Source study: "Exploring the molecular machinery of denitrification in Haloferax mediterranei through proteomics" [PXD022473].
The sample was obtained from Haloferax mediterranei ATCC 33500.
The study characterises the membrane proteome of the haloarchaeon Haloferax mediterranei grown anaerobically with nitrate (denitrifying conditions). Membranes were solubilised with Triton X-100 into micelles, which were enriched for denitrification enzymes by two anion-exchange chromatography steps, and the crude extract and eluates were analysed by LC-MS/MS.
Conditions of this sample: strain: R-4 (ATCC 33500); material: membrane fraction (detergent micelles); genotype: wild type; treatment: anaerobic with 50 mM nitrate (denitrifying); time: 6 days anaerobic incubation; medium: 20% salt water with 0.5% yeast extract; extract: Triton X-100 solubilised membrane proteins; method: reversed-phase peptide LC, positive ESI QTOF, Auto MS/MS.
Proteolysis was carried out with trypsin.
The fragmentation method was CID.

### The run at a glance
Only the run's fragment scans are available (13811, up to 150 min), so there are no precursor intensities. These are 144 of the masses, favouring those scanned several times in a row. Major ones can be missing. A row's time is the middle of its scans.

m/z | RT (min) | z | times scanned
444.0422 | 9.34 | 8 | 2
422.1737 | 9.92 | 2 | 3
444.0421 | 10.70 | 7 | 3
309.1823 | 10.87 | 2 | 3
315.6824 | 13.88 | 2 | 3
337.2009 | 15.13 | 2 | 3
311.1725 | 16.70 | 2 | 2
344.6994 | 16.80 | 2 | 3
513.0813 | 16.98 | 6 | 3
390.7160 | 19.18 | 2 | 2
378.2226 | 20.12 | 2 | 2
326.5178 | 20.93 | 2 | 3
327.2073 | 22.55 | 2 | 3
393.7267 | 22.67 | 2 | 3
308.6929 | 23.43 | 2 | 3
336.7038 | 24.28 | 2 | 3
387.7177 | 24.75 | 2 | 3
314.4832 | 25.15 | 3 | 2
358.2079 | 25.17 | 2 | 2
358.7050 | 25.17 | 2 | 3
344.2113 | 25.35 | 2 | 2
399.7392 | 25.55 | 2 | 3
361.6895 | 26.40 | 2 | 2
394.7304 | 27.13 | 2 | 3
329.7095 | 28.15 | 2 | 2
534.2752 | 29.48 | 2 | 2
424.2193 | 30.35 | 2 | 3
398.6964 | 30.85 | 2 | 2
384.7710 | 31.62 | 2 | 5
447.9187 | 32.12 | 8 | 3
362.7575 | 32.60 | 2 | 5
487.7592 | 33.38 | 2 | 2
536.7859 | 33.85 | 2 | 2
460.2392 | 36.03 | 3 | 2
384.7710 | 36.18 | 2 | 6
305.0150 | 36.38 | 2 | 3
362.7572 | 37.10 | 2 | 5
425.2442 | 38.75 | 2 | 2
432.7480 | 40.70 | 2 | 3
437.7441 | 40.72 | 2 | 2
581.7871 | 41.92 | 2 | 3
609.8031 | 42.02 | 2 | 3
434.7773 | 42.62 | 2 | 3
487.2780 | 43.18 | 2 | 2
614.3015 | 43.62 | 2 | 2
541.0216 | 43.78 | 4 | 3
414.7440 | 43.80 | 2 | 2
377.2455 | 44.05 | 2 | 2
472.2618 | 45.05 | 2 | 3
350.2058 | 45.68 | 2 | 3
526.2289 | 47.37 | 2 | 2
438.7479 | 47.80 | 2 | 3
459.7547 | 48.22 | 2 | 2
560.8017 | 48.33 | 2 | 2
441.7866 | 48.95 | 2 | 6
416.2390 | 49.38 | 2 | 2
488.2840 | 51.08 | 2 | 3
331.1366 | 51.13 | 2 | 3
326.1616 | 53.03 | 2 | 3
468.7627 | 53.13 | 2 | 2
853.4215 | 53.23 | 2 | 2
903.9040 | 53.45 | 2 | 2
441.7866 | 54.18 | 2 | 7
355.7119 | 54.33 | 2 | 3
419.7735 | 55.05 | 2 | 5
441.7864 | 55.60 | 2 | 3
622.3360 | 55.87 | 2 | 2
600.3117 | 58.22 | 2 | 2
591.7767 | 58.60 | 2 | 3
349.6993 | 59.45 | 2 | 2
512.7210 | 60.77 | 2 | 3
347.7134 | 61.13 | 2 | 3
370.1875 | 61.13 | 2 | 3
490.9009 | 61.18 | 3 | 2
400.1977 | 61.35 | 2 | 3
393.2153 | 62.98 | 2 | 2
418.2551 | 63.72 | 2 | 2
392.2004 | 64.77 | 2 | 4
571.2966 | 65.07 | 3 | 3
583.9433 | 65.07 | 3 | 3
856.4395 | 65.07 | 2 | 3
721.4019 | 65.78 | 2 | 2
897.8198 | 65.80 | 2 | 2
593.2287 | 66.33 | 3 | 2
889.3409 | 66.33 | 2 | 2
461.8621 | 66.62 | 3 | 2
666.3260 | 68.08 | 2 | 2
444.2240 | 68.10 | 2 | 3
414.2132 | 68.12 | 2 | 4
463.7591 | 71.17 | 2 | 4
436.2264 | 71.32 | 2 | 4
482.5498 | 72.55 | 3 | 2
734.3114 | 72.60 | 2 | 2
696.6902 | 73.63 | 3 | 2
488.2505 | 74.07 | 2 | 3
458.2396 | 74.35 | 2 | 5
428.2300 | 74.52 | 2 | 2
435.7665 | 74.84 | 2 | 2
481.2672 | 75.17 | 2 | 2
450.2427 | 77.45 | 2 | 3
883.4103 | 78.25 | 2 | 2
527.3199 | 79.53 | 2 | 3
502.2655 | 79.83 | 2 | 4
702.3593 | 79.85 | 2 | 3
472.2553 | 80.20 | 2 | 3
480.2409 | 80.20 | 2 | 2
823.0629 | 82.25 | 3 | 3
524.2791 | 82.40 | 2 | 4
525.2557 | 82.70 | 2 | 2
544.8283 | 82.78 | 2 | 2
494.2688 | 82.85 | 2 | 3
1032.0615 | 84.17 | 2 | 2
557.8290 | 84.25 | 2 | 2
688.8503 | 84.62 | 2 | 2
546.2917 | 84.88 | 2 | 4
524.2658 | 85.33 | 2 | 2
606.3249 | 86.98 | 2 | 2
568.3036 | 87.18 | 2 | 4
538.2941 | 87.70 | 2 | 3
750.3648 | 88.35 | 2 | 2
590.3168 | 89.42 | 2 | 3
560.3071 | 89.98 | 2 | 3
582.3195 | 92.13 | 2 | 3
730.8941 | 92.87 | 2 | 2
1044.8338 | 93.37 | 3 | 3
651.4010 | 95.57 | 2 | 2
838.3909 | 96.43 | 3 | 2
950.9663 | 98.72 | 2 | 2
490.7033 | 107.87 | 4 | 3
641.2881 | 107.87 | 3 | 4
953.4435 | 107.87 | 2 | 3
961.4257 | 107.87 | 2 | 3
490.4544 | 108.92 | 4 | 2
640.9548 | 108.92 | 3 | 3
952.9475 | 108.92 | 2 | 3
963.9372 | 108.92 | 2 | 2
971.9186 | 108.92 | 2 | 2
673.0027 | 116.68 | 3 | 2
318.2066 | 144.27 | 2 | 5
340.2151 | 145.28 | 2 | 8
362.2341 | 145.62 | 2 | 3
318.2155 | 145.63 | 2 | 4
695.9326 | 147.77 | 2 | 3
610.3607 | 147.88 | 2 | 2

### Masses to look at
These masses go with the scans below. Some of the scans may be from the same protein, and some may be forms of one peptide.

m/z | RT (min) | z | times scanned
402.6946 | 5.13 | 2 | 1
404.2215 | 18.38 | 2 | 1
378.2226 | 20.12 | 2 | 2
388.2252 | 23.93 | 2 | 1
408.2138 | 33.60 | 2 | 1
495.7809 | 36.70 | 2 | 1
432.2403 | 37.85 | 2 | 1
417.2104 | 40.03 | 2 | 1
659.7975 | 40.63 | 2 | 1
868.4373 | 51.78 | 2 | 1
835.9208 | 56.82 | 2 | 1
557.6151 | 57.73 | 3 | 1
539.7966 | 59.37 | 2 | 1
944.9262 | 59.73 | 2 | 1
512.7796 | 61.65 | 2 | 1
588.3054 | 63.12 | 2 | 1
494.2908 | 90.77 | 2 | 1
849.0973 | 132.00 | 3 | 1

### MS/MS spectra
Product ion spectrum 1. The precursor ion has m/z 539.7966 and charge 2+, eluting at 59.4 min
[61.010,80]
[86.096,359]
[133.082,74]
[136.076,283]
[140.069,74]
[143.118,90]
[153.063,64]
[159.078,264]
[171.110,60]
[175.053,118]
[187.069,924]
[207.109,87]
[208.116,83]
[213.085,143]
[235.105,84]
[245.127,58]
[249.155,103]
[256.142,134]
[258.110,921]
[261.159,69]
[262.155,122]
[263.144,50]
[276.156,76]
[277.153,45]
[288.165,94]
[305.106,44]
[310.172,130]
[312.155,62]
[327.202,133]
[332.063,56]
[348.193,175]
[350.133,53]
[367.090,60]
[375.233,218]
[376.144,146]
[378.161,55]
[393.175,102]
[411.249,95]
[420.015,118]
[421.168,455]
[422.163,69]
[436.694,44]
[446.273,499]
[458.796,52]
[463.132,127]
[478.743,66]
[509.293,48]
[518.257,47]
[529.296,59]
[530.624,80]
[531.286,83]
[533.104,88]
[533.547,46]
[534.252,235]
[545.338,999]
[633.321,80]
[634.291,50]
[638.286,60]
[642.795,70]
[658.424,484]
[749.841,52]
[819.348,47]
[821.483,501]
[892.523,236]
Possible identities:
* DAAYIVALSR [99%]
Protein: Glutamate dehydrogenase (gdhA1, I3R6K7)
Assignments: y5 = 545.34; b2 = 187.07; b3 = 258.11; y7 = 821.48; y4 = 446.27; y6 = 658.42; b4 = 421.17; imm. L/I = 86.10; imm. Y = 136.08; a2 = 159.08; y8 = 892.52; b5 = 534.25; y3 = 375.23; int(AYI) = 348.19; y2 = 262.16; a4 = 393.18; y7²⁺ = 411.25; int(VA-CO) = 143.12; int(AY) = 235.11; p-NH3²⁺ = 531.29; b6 = 633.32; int(VA) = 171.11; y2-NH3 = 245.13; int(YI) = 277.15

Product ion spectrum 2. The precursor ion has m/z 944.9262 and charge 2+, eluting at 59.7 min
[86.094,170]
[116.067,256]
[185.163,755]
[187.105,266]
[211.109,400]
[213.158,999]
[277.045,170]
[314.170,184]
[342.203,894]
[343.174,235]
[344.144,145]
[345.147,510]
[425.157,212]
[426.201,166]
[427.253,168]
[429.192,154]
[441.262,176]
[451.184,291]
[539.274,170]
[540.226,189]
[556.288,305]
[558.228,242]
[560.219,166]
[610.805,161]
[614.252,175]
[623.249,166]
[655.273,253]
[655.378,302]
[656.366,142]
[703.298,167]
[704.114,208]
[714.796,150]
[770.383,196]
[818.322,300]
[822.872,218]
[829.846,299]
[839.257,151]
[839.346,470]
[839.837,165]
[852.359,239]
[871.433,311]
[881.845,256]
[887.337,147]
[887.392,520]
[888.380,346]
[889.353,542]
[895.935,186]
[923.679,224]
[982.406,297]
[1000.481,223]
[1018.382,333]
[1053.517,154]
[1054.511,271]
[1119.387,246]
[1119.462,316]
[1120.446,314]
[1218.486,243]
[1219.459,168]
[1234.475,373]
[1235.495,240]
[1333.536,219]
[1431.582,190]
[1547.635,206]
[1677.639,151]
Possible identities:
* LVEVDVDTEAYDESHAP [99%]
Protein: Sulfurtransferase (C439_10270, M0J1Z1)
Assignments: b2 = 213.16; b3 = 342.20; a2 = 185.16; y8 = 889.35; b16²⁺ = 887.39; y11 = 1234.48; y16²⁺ = 888.38; y9 = 1018.38; y10 = 1119.46; b8 = 871.43; b5 = 556.29; b6 = 655.38; y7 = 818.32; y15-H2O²⁺ = 829.85; y2 = 187.11; y6 = 655.27; b9 = 1000.48; y12 = 1333.54; y14 = 1547.64; b7 = 770.38; y5 = 540.23; int(VDV) = 314.17; b4 = 441.26; imm. L/I = 86.09; y10²⁺ = 560.22; b10-H2O = 1053.52; int(VDVD) = 429.19; int(EVD) = 344.14

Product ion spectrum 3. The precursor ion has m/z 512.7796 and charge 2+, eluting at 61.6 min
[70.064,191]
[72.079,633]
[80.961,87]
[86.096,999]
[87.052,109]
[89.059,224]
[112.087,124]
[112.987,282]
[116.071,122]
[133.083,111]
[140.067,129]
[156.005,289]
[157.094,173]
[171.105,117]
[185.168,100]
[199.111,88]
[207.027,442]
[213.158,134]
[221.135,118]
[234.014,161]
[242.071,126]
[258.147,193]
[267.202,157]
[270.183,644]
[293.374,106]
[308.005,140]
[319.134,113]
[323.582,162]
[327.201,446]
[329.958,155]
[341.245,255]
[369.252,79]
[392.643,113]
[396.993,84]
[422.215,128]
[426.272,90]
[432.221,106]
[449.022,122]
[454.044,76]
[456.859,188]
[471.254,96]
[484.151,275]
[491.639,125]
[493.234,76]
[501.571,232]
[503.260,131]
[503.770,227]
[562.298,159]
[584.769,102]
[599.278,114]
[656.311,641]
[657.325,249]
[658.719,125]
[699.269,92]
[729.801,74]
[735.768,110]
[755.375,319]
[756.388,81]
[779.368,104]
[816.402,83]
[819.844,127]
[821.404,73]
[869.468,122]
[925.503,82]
Possible identities:
* VGIVGFNYR [95%]
Protein: Magnesium chelatase (HFX_1268, I3R421)
Assignments: imm. L/I = 86.10; b3 = 270.18; y5 = 656.31; imm. V = 72.08; int(GIVG) = 327.20; y6 = 755.38; p-H2O²⁺ = 503.77; imm. R-NH3 = 112.09; b5 = 426.27; y8 = 925.50; b4 = 369.25

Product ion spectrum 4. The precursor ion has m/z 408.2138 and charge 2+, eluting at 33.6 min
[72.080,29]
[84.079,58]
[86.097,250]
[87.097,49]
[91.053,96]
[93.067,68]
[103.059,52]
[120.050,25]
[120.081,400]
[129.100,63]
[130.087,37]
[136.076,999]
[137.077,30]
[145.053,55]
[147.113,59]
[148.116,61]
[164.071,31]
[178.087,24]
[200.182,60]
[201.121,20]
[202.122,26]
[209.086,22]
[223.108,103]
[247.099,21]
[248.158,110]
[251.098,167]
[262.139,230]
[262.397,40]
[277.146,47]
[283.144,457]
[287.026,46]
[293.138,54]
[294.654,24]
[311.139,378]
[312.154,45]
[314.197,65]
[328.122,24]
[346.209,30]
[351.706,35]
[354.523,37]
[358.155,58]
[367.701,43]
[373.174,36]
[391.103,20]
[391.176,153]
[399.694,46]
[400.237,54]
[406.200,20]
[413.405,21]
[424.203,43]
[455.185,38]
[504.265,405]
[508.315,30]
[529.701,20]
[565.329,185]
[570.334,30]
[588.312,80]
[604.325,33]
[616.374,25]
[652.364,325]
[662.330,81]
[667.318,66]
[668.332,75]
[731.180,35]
Possible identities:
* YSGFITK [90%]
Protein: Signal peptidase (sec11, I3R0I7)
Assignments: imm. Y = 136.08; imm. F = 120.08; y6 = 652.36; imm. L/I = 86.10; y5 = 565.33; b2 = 251.10; y2 = 248.16; a2 = 223.11; y1-H2O = 129.10; y1 = 147.11; imm. K-NH3 = 84.08; p-NH3²⁺ = 399.69; b4 = 455.19; y1-NH3 = 130.09; imm. Y 13C = 137.08; y4 = 508.32

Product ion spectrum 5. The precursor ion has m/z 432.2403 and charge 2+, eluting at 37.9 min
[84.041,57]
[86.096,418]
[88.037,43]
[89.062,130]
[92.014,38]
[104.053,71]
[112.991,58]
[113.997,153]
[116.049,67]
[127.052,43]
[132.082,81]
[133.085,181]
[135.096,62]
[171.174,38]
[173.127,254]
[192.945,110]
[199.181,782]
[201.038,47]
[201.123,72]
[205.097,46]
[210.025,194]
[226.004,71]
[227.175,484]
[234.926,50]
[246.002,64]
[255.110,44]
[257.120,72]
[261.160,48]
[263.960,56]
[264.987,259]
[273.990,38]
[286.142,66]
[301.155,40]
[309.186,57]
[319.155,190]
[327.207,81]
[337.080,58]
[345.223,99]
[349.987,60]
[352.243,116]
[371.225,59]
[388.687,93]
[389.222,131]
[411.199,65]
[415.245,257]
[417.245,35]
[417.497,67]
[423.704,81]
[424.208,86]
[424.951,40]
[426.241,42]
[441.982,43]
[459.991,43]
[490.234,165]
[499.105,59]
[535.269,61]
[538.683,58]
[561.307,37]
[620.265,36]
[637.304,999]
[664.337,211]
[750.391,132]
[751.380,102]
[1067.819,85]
Possible identities:
* ILFGGSNR [30%]
Protein: Magnesium chelatase (HFX_1268, I3R421), if the peptide is right
Assignments: y6 = 637.30; a2 = 199.18; b2 = 227.18; imm. L/I = 86.10; y6²⁺ = 319.16; y5 = 490.23; y7 = 750.39; int(LF) = 261.16; int(FG) = 205.10

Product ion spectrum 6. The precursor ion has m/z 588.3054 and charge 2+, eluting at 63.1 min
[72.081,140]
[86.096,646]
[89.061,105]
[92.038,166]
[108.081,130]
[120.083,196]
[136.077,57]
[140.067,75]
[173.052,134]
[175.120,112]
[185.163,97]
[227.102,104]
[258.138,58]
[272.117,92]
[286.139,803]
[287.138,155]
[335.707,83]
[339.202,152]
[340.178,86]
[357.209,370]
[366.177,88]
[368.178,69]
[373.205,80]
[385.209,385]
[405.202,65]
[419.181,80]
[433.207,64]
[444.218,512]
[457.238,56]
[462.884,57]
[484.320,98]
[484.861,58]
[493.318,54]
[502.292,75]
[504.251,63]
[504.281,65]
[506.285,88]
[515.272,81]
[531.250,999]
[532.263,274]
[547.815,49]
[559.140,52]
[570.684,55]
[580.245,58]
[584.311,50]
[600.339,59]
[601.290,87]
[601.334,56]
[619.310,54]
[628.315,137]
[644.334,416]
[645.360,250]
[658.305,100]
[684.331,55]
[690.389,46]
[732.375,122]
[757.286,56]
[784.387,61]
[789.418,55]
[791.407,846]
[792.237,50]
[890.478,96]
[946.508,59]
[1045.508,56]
Possible identities:
* GDLVFISGPDR [99%]
Protein: Signal peptidase (sec11, I3R0I7)
Assignments: y5 = 531.25; y7 = 791.41; b3 = 286.14; imm. L/I = 86.10; y4 = 444.22; y6 = 644.33; b4 = 385.21; b6 = 645.36; imm. F = 120.08; imm. V = 72.08; y1 = 175.12; y8 = 890.48; y9²⁺ = 502.29; b8 = 789.42

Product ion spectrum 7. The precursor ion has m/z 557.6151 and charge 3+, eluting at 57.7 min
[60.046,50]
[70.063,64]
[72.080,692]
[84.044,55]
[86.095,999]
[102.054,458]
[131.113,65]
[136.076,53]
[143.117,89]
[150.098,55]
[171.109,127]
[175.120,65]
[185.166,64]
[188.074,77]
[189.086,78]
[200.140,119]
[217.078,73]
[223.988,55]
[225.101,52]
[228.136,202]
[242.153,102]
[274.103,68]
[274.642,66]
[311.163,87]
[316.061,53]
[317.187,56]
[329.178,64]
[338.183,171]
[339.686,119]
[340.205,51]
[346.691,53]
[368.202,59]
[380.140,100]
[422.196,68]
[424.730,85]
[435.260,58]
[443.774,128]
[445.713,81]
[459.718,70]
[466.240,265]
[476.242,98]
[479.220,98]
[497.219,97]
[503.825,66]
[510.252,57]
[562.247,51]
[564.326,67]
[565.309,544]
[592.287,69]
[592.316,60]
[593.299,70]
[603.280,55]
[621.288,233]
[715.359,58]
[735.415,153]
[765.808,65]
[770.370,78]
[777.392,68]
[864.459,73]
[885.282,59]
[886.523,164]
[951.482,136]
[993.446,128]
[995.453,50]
Possible identities:
* LQSEYVSEGIVQYR [99%]
Protein: DsbA family protein (dsbG, I3R405)
Assignments: imm. L/I = 86.10; imm. V = 72.08; y4 = 565.31; imm. E = 102.05; y3 = 466.24; b5 = 621.29; int(VQ) = 228.14; y2 = 338.18; y6 = 735.42; y8 = 951.48; b9 = 993.45; int(VQ-CO) = 200.14; b2 = 242.15; y8²⁺ = 476.24; y13-H2O²⁺ = 770.37; y7 = 864.46; int(SEG) = 274.10; y4-NH3²⁺ = 274.64; y1 = 175.12; b3 = 329.18; y12²⁺ = 715.36; b5-H2O = 603.28; imm. E-H2O = 84.04; imm. Y = 136.08

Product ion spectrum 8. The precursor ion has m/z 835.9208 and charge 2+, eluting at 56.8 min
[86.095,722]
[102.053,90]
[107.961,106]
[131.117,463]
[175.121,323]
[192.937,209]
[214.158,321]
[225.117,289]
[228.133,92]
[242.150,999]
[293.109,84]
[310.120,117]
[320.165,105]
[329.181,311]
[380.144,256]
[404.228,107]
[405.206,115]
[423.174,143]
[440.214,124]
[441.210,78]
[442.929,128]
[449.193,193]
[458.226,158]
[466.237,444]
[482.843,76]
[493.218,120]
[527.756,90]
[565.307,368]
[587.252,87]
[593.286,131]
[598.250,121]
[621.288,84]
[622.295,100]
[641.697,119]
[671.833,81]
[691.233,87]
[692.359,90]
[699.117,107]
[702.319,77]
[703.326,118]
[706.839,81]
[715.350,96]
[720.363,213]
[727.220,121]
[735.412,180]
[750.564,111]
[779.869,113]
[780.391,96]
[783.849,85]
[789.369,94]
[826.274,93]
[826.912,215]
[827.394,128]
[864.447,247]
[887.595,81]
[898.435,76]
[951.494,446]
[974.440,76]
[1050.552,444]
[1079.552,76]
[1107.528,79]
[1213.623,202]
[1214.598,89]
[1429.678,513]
Same neutral mass as scan 7, in a different charge state. The peaks in common include that scan's b5, y1, y3, y4, y6, y7, y8 and y12²⁺.
Possible identities:
* LQSEYVSEGIVQYR [99%]
Protein: DsbA family protein (dsbG, I3R405)
Assignments: b2 = 242.15; imm. L/I = 86.10; y12 = 1429.68; y8 = 951.49; y3 = 466.24; y9 = 1050.55; y4 = 565.31; y1 = 175.12; a2 = 214.16; b3 = 329.18; int(SEY) = 380.14; y7 = 864.45; p-H2O²⁺ = 826.91; b6 = 720.36; y10 = 1213.62; y6 = 735.41; b4 = 458.23; p-NH3²⁺ = 827.39; b4-H2O = 440.21; b6-NH3 = 703.33; y12²⁺ = 715.35; b7-H2O = 789.37; int(VQ) = 228.13; a6 = 692.36; b5 = 621.29; y11²⁺ = 671.83; y12-NH3²⁺ = 706.84

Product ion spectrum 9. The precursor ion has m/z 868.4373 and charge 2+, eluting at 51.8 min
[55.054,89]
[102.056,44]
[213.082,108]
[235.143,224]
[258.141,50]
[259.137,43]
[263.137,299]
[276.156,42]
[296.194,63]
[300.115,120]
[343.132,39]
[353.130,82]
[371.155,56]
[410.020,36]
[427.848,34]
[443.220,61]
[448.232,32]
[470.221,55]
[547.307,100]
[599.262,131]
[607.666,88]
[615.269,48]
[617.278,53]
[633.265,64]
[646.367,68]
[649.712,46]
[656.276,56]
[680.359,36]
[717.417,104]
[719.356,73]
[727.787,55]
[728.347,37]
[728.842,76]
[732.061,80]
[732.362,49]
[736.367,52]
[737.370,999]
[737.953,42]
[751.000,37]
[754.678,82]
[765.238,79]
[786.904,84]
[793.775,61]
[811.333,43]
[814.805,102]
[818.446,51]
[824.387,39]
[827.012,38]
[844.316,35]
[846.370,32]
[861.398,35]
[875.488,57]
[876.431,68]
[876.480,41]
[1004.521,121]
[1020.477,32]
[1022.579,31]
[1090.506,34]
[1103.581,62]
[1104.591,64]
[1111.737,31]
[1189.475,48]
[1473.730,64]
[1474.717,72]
Possible identities:
* YVPDSAVEGTAVVTAEK [99%]
Protein: Signal peptidase (sec11, I3R0I7)
Assignments: y15²⁺ = 737.37; b2 = 263.14; a2 = 235.14; int(PDSAVE) = 599.26; y10 = 1004.52; int(PDS) = 300.12; y7 = 717.42; y5 = 547.31; y16²⁺ = 786.90; y6 = 646.37; y15 = 1473.73; y11 13C = 1104.59; y11 = 1103.58; y9 = 875.49; int(PDSA) = 371.16; int(PDSAV) = 470.22; y8 = 818.45; y2-H2O = 258.14; b7 = 732.36; b6-H2O = 615.27; y2 = 276.16; b8 = 861.40; b11 = 1090.51; y4 = 448.23

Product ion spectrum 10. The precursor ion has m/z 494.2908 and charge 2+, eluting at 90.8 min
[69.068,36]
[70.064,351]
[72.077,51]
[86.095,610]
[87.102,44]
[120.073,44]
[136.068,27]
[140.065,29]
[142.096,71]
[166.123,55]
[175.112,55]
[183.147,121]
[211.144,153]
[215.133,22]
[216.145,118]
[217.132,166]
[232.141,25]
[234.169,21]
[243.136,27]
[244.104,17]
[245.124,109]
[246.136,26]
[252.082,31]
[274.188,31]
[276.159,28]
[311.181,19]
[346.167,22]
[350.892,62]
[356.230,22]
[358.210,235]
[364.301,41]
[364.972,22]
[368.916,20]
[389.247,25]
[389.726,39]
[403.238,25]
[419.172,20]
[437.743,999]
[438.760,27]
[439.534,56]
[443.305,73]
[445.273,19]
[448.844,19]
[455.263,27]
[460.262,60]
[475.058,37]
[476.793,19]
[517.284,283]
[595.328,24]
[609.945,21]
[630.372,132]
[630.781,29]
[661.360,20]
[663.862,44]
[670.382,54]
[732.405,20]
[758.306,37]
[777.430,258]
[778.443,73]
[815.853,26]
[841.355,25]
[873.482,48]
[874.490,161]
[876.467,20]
Possible identities:
* IPFLGWVR [99%]
Protein: Signal peptidase (sec11, I3R0I7)
Assignments: y7²⁺ = 437.74; imm. L/I = 86.10; imm. P = 70.06; y4 = 517.28; y6 = 777.43; b3 = 358.21; y7 = 874.49; b2 = 211.14; y5 = 630.37; a2 = 183.15; y3 = 460.26; imm. V = 72.08; y2 = 274.19

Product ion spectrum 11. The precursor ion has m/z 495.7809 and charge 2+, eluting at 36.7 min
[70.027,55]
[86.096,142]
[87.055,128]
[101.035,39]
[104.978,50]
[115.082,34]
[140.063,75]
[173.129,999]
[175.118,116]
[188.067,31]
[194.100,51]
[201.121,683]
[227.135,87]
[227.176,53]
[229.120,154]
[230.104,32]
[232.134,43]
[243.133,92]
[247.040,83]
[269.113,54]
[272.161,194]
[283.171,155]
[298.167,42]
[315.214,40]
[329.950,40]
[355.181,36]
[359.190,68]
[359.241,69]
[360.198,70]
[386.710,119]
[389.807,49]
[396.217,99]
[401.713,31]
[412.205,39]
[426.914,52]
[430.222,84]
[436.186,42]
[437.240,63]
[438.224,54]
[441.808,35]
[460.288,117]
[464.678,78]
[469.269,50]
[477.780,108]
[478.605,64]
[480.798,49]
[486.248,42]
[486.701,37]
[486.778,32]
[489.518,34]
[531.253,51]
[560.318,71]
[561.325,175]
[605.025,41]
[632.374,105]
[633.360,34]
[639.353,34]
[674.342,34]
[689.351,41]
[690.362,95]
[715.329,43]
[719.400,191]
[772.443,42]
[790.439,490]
Possible identities:
* SLASATTLAR [99%]
Protein: Magnesium chelatase (HFX_1268, I3R421)
Assignments: a2 = 173.13; b2 = 201.12; y8 = 790.44; b3 = 272.16; y7 = 719.40; y5 = 561.33; imm. L/I = 86.10; y4 = 460.29; y1 = 175.12; y6 = 632.37; b5 = 430.22; y3 = 359.24; b4 = 359.19; y8-H2O = 772.44; p-H2O²⁺ = 486.78

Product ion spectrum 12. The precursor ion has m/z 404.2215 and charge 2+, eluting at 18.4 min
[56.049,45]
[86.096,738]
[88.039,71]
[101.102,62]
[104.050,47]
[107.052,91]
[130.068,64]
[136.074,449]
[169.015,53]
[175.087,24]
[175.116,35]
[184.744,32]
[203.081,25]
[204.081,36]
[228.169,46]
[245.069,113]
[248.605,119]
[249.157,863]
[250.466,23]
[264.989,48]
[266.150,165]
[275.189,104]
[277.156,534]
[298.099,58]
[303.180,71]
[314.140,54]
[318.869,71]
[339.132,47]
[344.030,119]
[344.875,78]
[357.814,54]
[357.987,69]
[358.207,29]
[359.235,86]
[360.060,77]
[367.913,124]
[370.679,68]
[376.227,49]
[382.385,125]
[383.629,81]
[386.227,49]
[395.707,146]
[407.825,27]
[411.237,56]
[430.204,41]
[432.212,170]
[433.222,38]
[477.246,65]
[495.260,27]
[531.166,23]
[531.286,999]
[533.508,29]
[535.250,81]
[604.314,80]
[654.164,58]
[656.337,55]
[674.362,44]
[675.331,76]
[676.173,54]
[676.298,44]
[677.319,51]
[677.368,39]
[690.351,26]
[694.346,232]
Possible identities: no confident match

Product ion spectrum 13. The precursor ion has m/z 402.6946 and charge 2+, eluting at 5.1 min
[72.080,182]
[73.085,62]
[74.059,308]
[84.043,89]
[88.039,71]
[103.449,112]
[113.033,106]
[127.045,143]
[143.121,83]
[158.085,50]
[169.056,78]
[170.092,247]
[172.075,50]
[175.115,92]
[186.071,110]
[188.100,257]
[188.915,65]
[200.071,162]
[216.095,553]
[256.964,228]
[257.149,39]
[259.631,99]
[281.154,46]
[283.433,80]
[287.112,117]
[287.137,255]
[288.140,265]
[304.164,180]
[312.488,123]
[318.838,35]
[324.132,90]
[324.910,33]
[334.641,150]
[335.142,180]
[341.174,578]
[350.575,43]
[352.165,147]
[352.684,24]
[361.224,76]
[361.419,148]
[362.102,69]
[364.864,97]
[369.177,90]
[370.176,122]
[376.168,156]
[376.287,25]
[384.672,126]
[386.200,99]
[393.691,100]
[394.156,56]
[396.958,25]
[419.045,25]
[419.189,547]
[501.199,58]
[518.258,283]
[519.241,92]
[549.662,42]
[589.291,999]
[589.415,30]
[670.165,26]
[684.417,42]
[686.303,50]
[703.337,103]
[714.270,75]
Possible identities:
* TNAVDER [98%]
Protein: DsbA family protein (dsbG, I3R405)
Assignments: y5 = 589.29; b2 = 216.10; y3 = 419.19; a1 = 74.06; y4 = 518.26; a2 = 188.10; b3 = 287.14; imm. V = 72.08; y2 = 304.16; y6 = 703.34; p-H2O²⁺ = 393.69; y4²⁺ = 259.63; b4 = 386.20; b4-NH3 = 369.18; imm. D = 88.04; y6-NH3 = 686.30

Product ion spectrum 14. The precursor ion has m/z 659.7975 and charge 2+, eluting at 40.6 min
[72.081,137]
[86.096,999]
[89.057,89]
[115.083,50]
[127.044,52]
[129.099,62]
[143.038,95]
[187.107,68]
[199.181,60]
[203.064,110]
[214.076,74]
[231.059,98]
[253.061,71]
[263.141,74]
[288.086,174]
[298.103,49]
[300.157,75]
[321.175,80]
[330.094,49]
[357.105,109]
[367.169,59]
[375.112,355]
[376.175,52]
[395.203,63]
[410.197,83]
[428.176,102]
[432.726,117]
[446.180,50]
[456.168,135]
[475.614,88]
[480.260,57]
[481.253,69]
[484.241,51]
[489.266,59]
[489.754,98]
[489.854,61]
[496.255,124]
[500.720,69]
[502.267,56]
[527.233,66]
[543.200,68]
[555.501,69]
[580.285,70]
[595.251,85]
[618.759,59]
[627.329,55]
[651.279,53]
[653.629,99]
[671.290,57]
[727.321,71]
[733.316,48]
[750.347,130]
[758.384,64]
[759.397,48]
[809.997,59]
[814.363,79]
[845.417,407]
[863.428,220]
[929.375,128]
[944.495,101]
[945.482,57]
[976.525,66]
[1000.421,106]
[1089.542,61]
Possible identities:
* DDGSVSVYTGYR [99%]
Protein: Glutamate dehydrogenase (gdhA1, I3R6K7)
Assignments: y7 = 845.42; b4 = 375.11; b3 = 288.09; imm. V = 72.08; b5-H2O = 456.17; y4 = 496.26; a2 = 203.06; b4-H2O = 357.11; y8 = 944.50; b2 = 231.06; b6-H2O = 543.20; y6 = 758.38; y3 = 395.20; p-NH3²⁺ = 651.28
Probably mixed in: LVHDNGNIIADSGEGYSSK, charge 3, m/z 659.32; its peaks: y3 = 321.18; y4 = 484.24; y8 = 814.36; b9 = 976.53; y10 = 1000.42

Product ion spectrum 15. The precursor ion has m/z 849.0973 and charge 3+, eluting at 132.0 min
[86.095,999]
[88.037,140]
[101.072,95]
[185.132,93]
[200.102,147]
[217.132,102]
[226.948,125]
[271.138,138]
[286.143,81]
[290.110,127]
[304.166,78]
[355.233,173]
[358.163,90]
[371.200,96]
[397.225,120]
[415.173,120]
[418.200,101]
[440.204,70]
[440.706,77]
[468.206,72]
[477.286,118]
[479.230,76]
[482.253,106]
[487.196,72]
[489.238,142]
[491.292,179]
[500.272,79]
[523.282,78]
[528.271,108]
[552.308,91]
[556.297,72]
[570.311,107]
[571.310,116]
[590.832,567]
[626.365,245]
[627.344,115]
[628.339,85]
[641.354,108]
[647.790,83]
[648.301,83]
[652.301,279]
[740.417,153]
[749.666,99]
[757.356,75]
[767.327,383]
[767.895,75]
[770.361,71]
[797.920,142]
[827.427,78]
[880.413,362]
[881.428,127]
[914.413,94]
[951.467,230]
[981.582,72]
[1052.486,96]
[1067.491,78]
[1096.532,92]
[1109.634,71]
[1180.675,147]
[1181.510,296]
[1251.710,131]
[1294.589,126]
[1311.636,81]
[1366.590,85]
Possible identities:
* IGIASQAVGLAQAALDDAIDYANER [99%]
Protein: Acyl-CoA dehydrogenase (caiA, I3R844)
Assignments: imm. L/I = 86.10; y6 = 767.33; y7 = 880.41; y10 = 1181.51; y5 = 652.30; y8 = 951.47; b4 = 355.23; b8 = 740.42; int(QA) = 200.10; b13 = 1180.68; y4 = 489.24; int(AQA) = 271.14; b14 = 1251.71; y11 = 1294.59; b7 = 641.35; y3 = 418.20; imm. Q = 101.07; b6-H2O = 552.31; y11²⁺ = 647.79; y2 = 304.17; y7²⁺ = 440.71; b11 = 981.58; b12 = 1109.63

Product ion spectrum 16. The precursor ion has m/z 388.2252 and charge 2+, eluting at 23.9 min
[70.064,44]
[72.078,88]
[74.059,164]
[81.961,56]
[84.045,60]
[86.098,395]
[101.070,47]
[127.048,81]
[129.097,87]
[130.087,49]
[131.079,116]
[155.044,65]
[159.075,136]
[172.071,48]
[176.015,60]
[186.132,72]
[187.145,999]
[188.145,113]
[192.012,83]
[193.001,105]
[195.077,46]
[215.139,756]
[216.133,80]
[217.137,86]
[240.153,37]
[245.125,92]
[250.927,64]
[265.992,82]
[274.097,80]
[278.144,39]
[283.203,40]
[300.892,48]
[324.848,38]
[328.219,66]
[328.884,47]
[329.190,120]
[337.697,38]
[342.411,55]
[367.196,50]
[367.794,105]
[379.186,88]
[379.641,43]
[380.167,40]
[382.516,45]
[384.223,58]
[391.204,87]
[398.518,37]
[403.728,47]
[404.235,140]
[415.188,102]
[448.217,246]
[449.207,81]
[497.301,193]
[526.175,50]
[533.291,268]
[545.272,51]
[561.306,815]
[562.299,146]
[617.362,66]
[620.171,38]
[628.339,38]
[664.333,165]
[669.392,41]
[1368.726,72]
Possible identities:
* TIIGPM(ox)K [70%]
Protein: Glutamate dehydrogenase (gdhA1, I3R6K7), if the peptide is right
Assignments: a2 = 187.15; y5 = 561.31; b2 = 215.14; imm. L/I = 86.10; y4 = 448.22; a1 = 74.06; y6-NH3²⁺ = 329.19; y3 = 391.20; b3 = 328.22; y4-CH4SO = 384.22; y1-NH3 = 130.09; imm. P = 70.06; y6²⁺ = 337.70

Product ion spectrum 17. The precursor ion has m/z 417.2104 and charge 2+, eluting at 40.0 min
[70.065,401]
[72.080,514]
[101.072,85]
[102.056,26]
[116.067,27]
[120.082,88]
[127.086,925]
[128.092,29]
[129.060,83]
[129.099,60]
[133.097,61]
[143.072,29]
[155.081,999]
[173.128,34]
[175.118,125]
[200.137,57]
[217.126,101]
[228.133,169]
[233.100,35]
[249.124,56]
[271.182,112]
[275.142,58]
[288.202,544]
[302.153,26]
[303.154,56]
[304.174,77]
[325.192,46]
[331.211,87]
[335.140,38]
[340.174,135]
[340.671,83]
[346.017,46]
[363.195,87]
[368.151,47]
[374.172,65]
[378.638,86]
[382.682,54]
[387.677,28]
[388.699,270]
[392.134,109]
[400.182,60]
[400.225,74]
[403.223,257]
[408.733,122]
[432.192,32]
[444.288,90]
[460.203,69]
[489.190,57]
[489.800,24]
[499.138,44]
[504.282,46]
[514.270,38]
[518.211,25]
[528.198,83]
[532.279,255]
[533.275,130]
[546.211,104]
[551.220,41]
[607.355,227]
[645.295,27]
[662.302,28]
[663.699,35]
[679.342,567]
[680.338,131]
Possible identities:
* GPFEDIR [99%]
Protein: Sulfurtransferase (C439_10270, M0J1Z1)
Assignments: b2 = 155.08; a2 = 127.09; y5 = 679.34; y2 = 288.20; imm. P = 70.07; y6²⁺ = 388.70; y3 = 403.22; y4 = 532.28; y5²⁺ = 340.17; y1 = 175.12; b5 = 546.21; imm. F = 120.08; int(PFE) = 374.17; y4-H2O = 514.27; y5-NH3 = 662.30; imm. E = 102.06; b3 = 302.15

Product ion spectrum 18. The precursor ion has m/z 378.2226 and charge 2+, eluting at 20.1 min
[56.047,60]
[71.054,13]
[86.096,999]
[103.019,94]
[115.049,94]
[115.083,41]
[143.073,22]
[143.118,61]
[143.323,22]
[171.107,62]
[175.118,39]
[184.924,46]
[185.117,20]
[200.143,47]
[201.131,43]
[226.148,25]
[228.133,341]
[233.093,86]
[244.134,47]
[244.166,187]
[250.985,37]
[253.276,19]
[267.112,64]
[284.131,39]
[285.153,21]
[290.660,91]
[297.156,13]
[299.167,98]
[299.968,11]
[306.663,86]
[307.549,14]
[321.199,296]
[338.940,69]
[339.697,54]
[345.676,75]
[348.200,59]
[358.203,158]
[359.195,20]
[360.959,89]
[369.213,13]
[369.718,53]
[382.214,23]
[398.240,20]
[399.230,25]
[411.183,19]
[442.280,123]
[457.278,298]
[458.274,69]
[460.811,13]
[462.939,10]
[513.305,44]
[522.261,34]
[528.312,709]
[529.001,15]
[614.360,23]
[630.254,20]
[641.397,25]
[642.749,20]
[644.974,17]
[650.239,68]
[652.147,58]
Possible identities:
* GGIAVNPK [95%]
Protein: Glutamate dehydrogenase (gdhA1, I3R6K7)
Assignments: imm. L/I = 86.10; y5 = 528.31; b3 = 228.13; y4 = 457.28; y6²⁺ = 321.20; y2 = 244.17; y3 = 358.20; b4 = 299.17; b2 = 115.05; p-NH3²⁺ = 369.72; a3 = 200.14; y6 = 641.40; int(AVN) = 285.15; b5 = 398.24; p-H2O²⁺ = 369.21

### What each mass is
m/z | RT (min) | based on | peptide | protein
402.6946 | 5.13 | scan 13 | TNAVDER | dsbG
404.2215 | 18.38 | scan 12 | unknown | -
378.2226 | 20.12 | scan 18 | GGIAVNPK | gdhA1
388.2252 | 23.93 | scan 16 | TIIGPM(ox)K (uncertain) | gdhA1, if the peptide is right
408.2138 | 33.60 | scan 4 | YSGFITK | sec11
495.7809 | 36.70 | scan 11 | SLASATTLAR | Magnesium chelatase (I3R421)
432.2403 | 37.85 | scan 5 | ILFGGSNR (only a guess) | Magnesium chelatase (I3R421), if the peptide is right
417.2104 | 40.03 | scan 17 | GPFEDIR | Sulfurtransferase (M0J1Z1)
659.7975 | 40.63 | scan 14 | DDGSVSVYTGYR | gdhA1
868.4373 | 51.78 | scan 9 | YVPDSAVEGTAVVTAEK | sec11
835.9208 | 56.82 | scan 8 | LQSEYVSEGIVQYR | dsbG
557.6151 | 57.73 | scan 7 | LQSEYVSEGIVQYR | dsbG
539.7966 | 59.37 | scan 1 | DAAYIVALSR | gdhA1
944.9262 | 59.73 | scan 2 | LVEVDVDTEAYDESHAP | Sulfurtransferase (M0J1Z1)
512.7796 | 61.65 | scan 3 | VGIVGFNYR | Magnesium chelatase (I3R421)
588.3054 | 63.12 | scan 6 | GDLVFISGPDR | sec11
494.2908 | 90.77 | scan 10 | IPFLGWVR | sec11
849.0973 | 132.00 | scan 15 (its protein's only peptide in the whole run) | IGIASQAVGLAQAALDDAIDYANER | caiA (rests on one peptide)

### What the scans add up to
- Scans 1, 14 and 18: 3 peptides of Glutamate dehydrogenase (gdhA1, I3R6K7). These scans cover residues 71-82, 130-137 and 418-427 of its 439 residues. Scan 16 may belong here too.
- Scans 2 and 17: 2 peptides of Sulfurtransferase (C439_10270, M0J1Z1). These scans cover residues 43-59 and 158-164 of its 296 residues.
- Scans 3 and 11: 2 peptides of Magnesium chelatase (HFX_1268, I3R421). These scans cover residues 165-174 and 422-430 of its 800 residues. Scan 5 may belong here too.
- Scans 4, 6, 9 and 10: 4 peptides of Signal peptidase (sec11, I3R0I7). These scans cover residues 80-107, 173-179 and 209-216 of its 291 residues.
- Scans 7, 8 and 13: 2 peptides of DsbA family protein (dsbG, I3R405). These scans cover residues 100-113 and 203-209 of its 239 residues.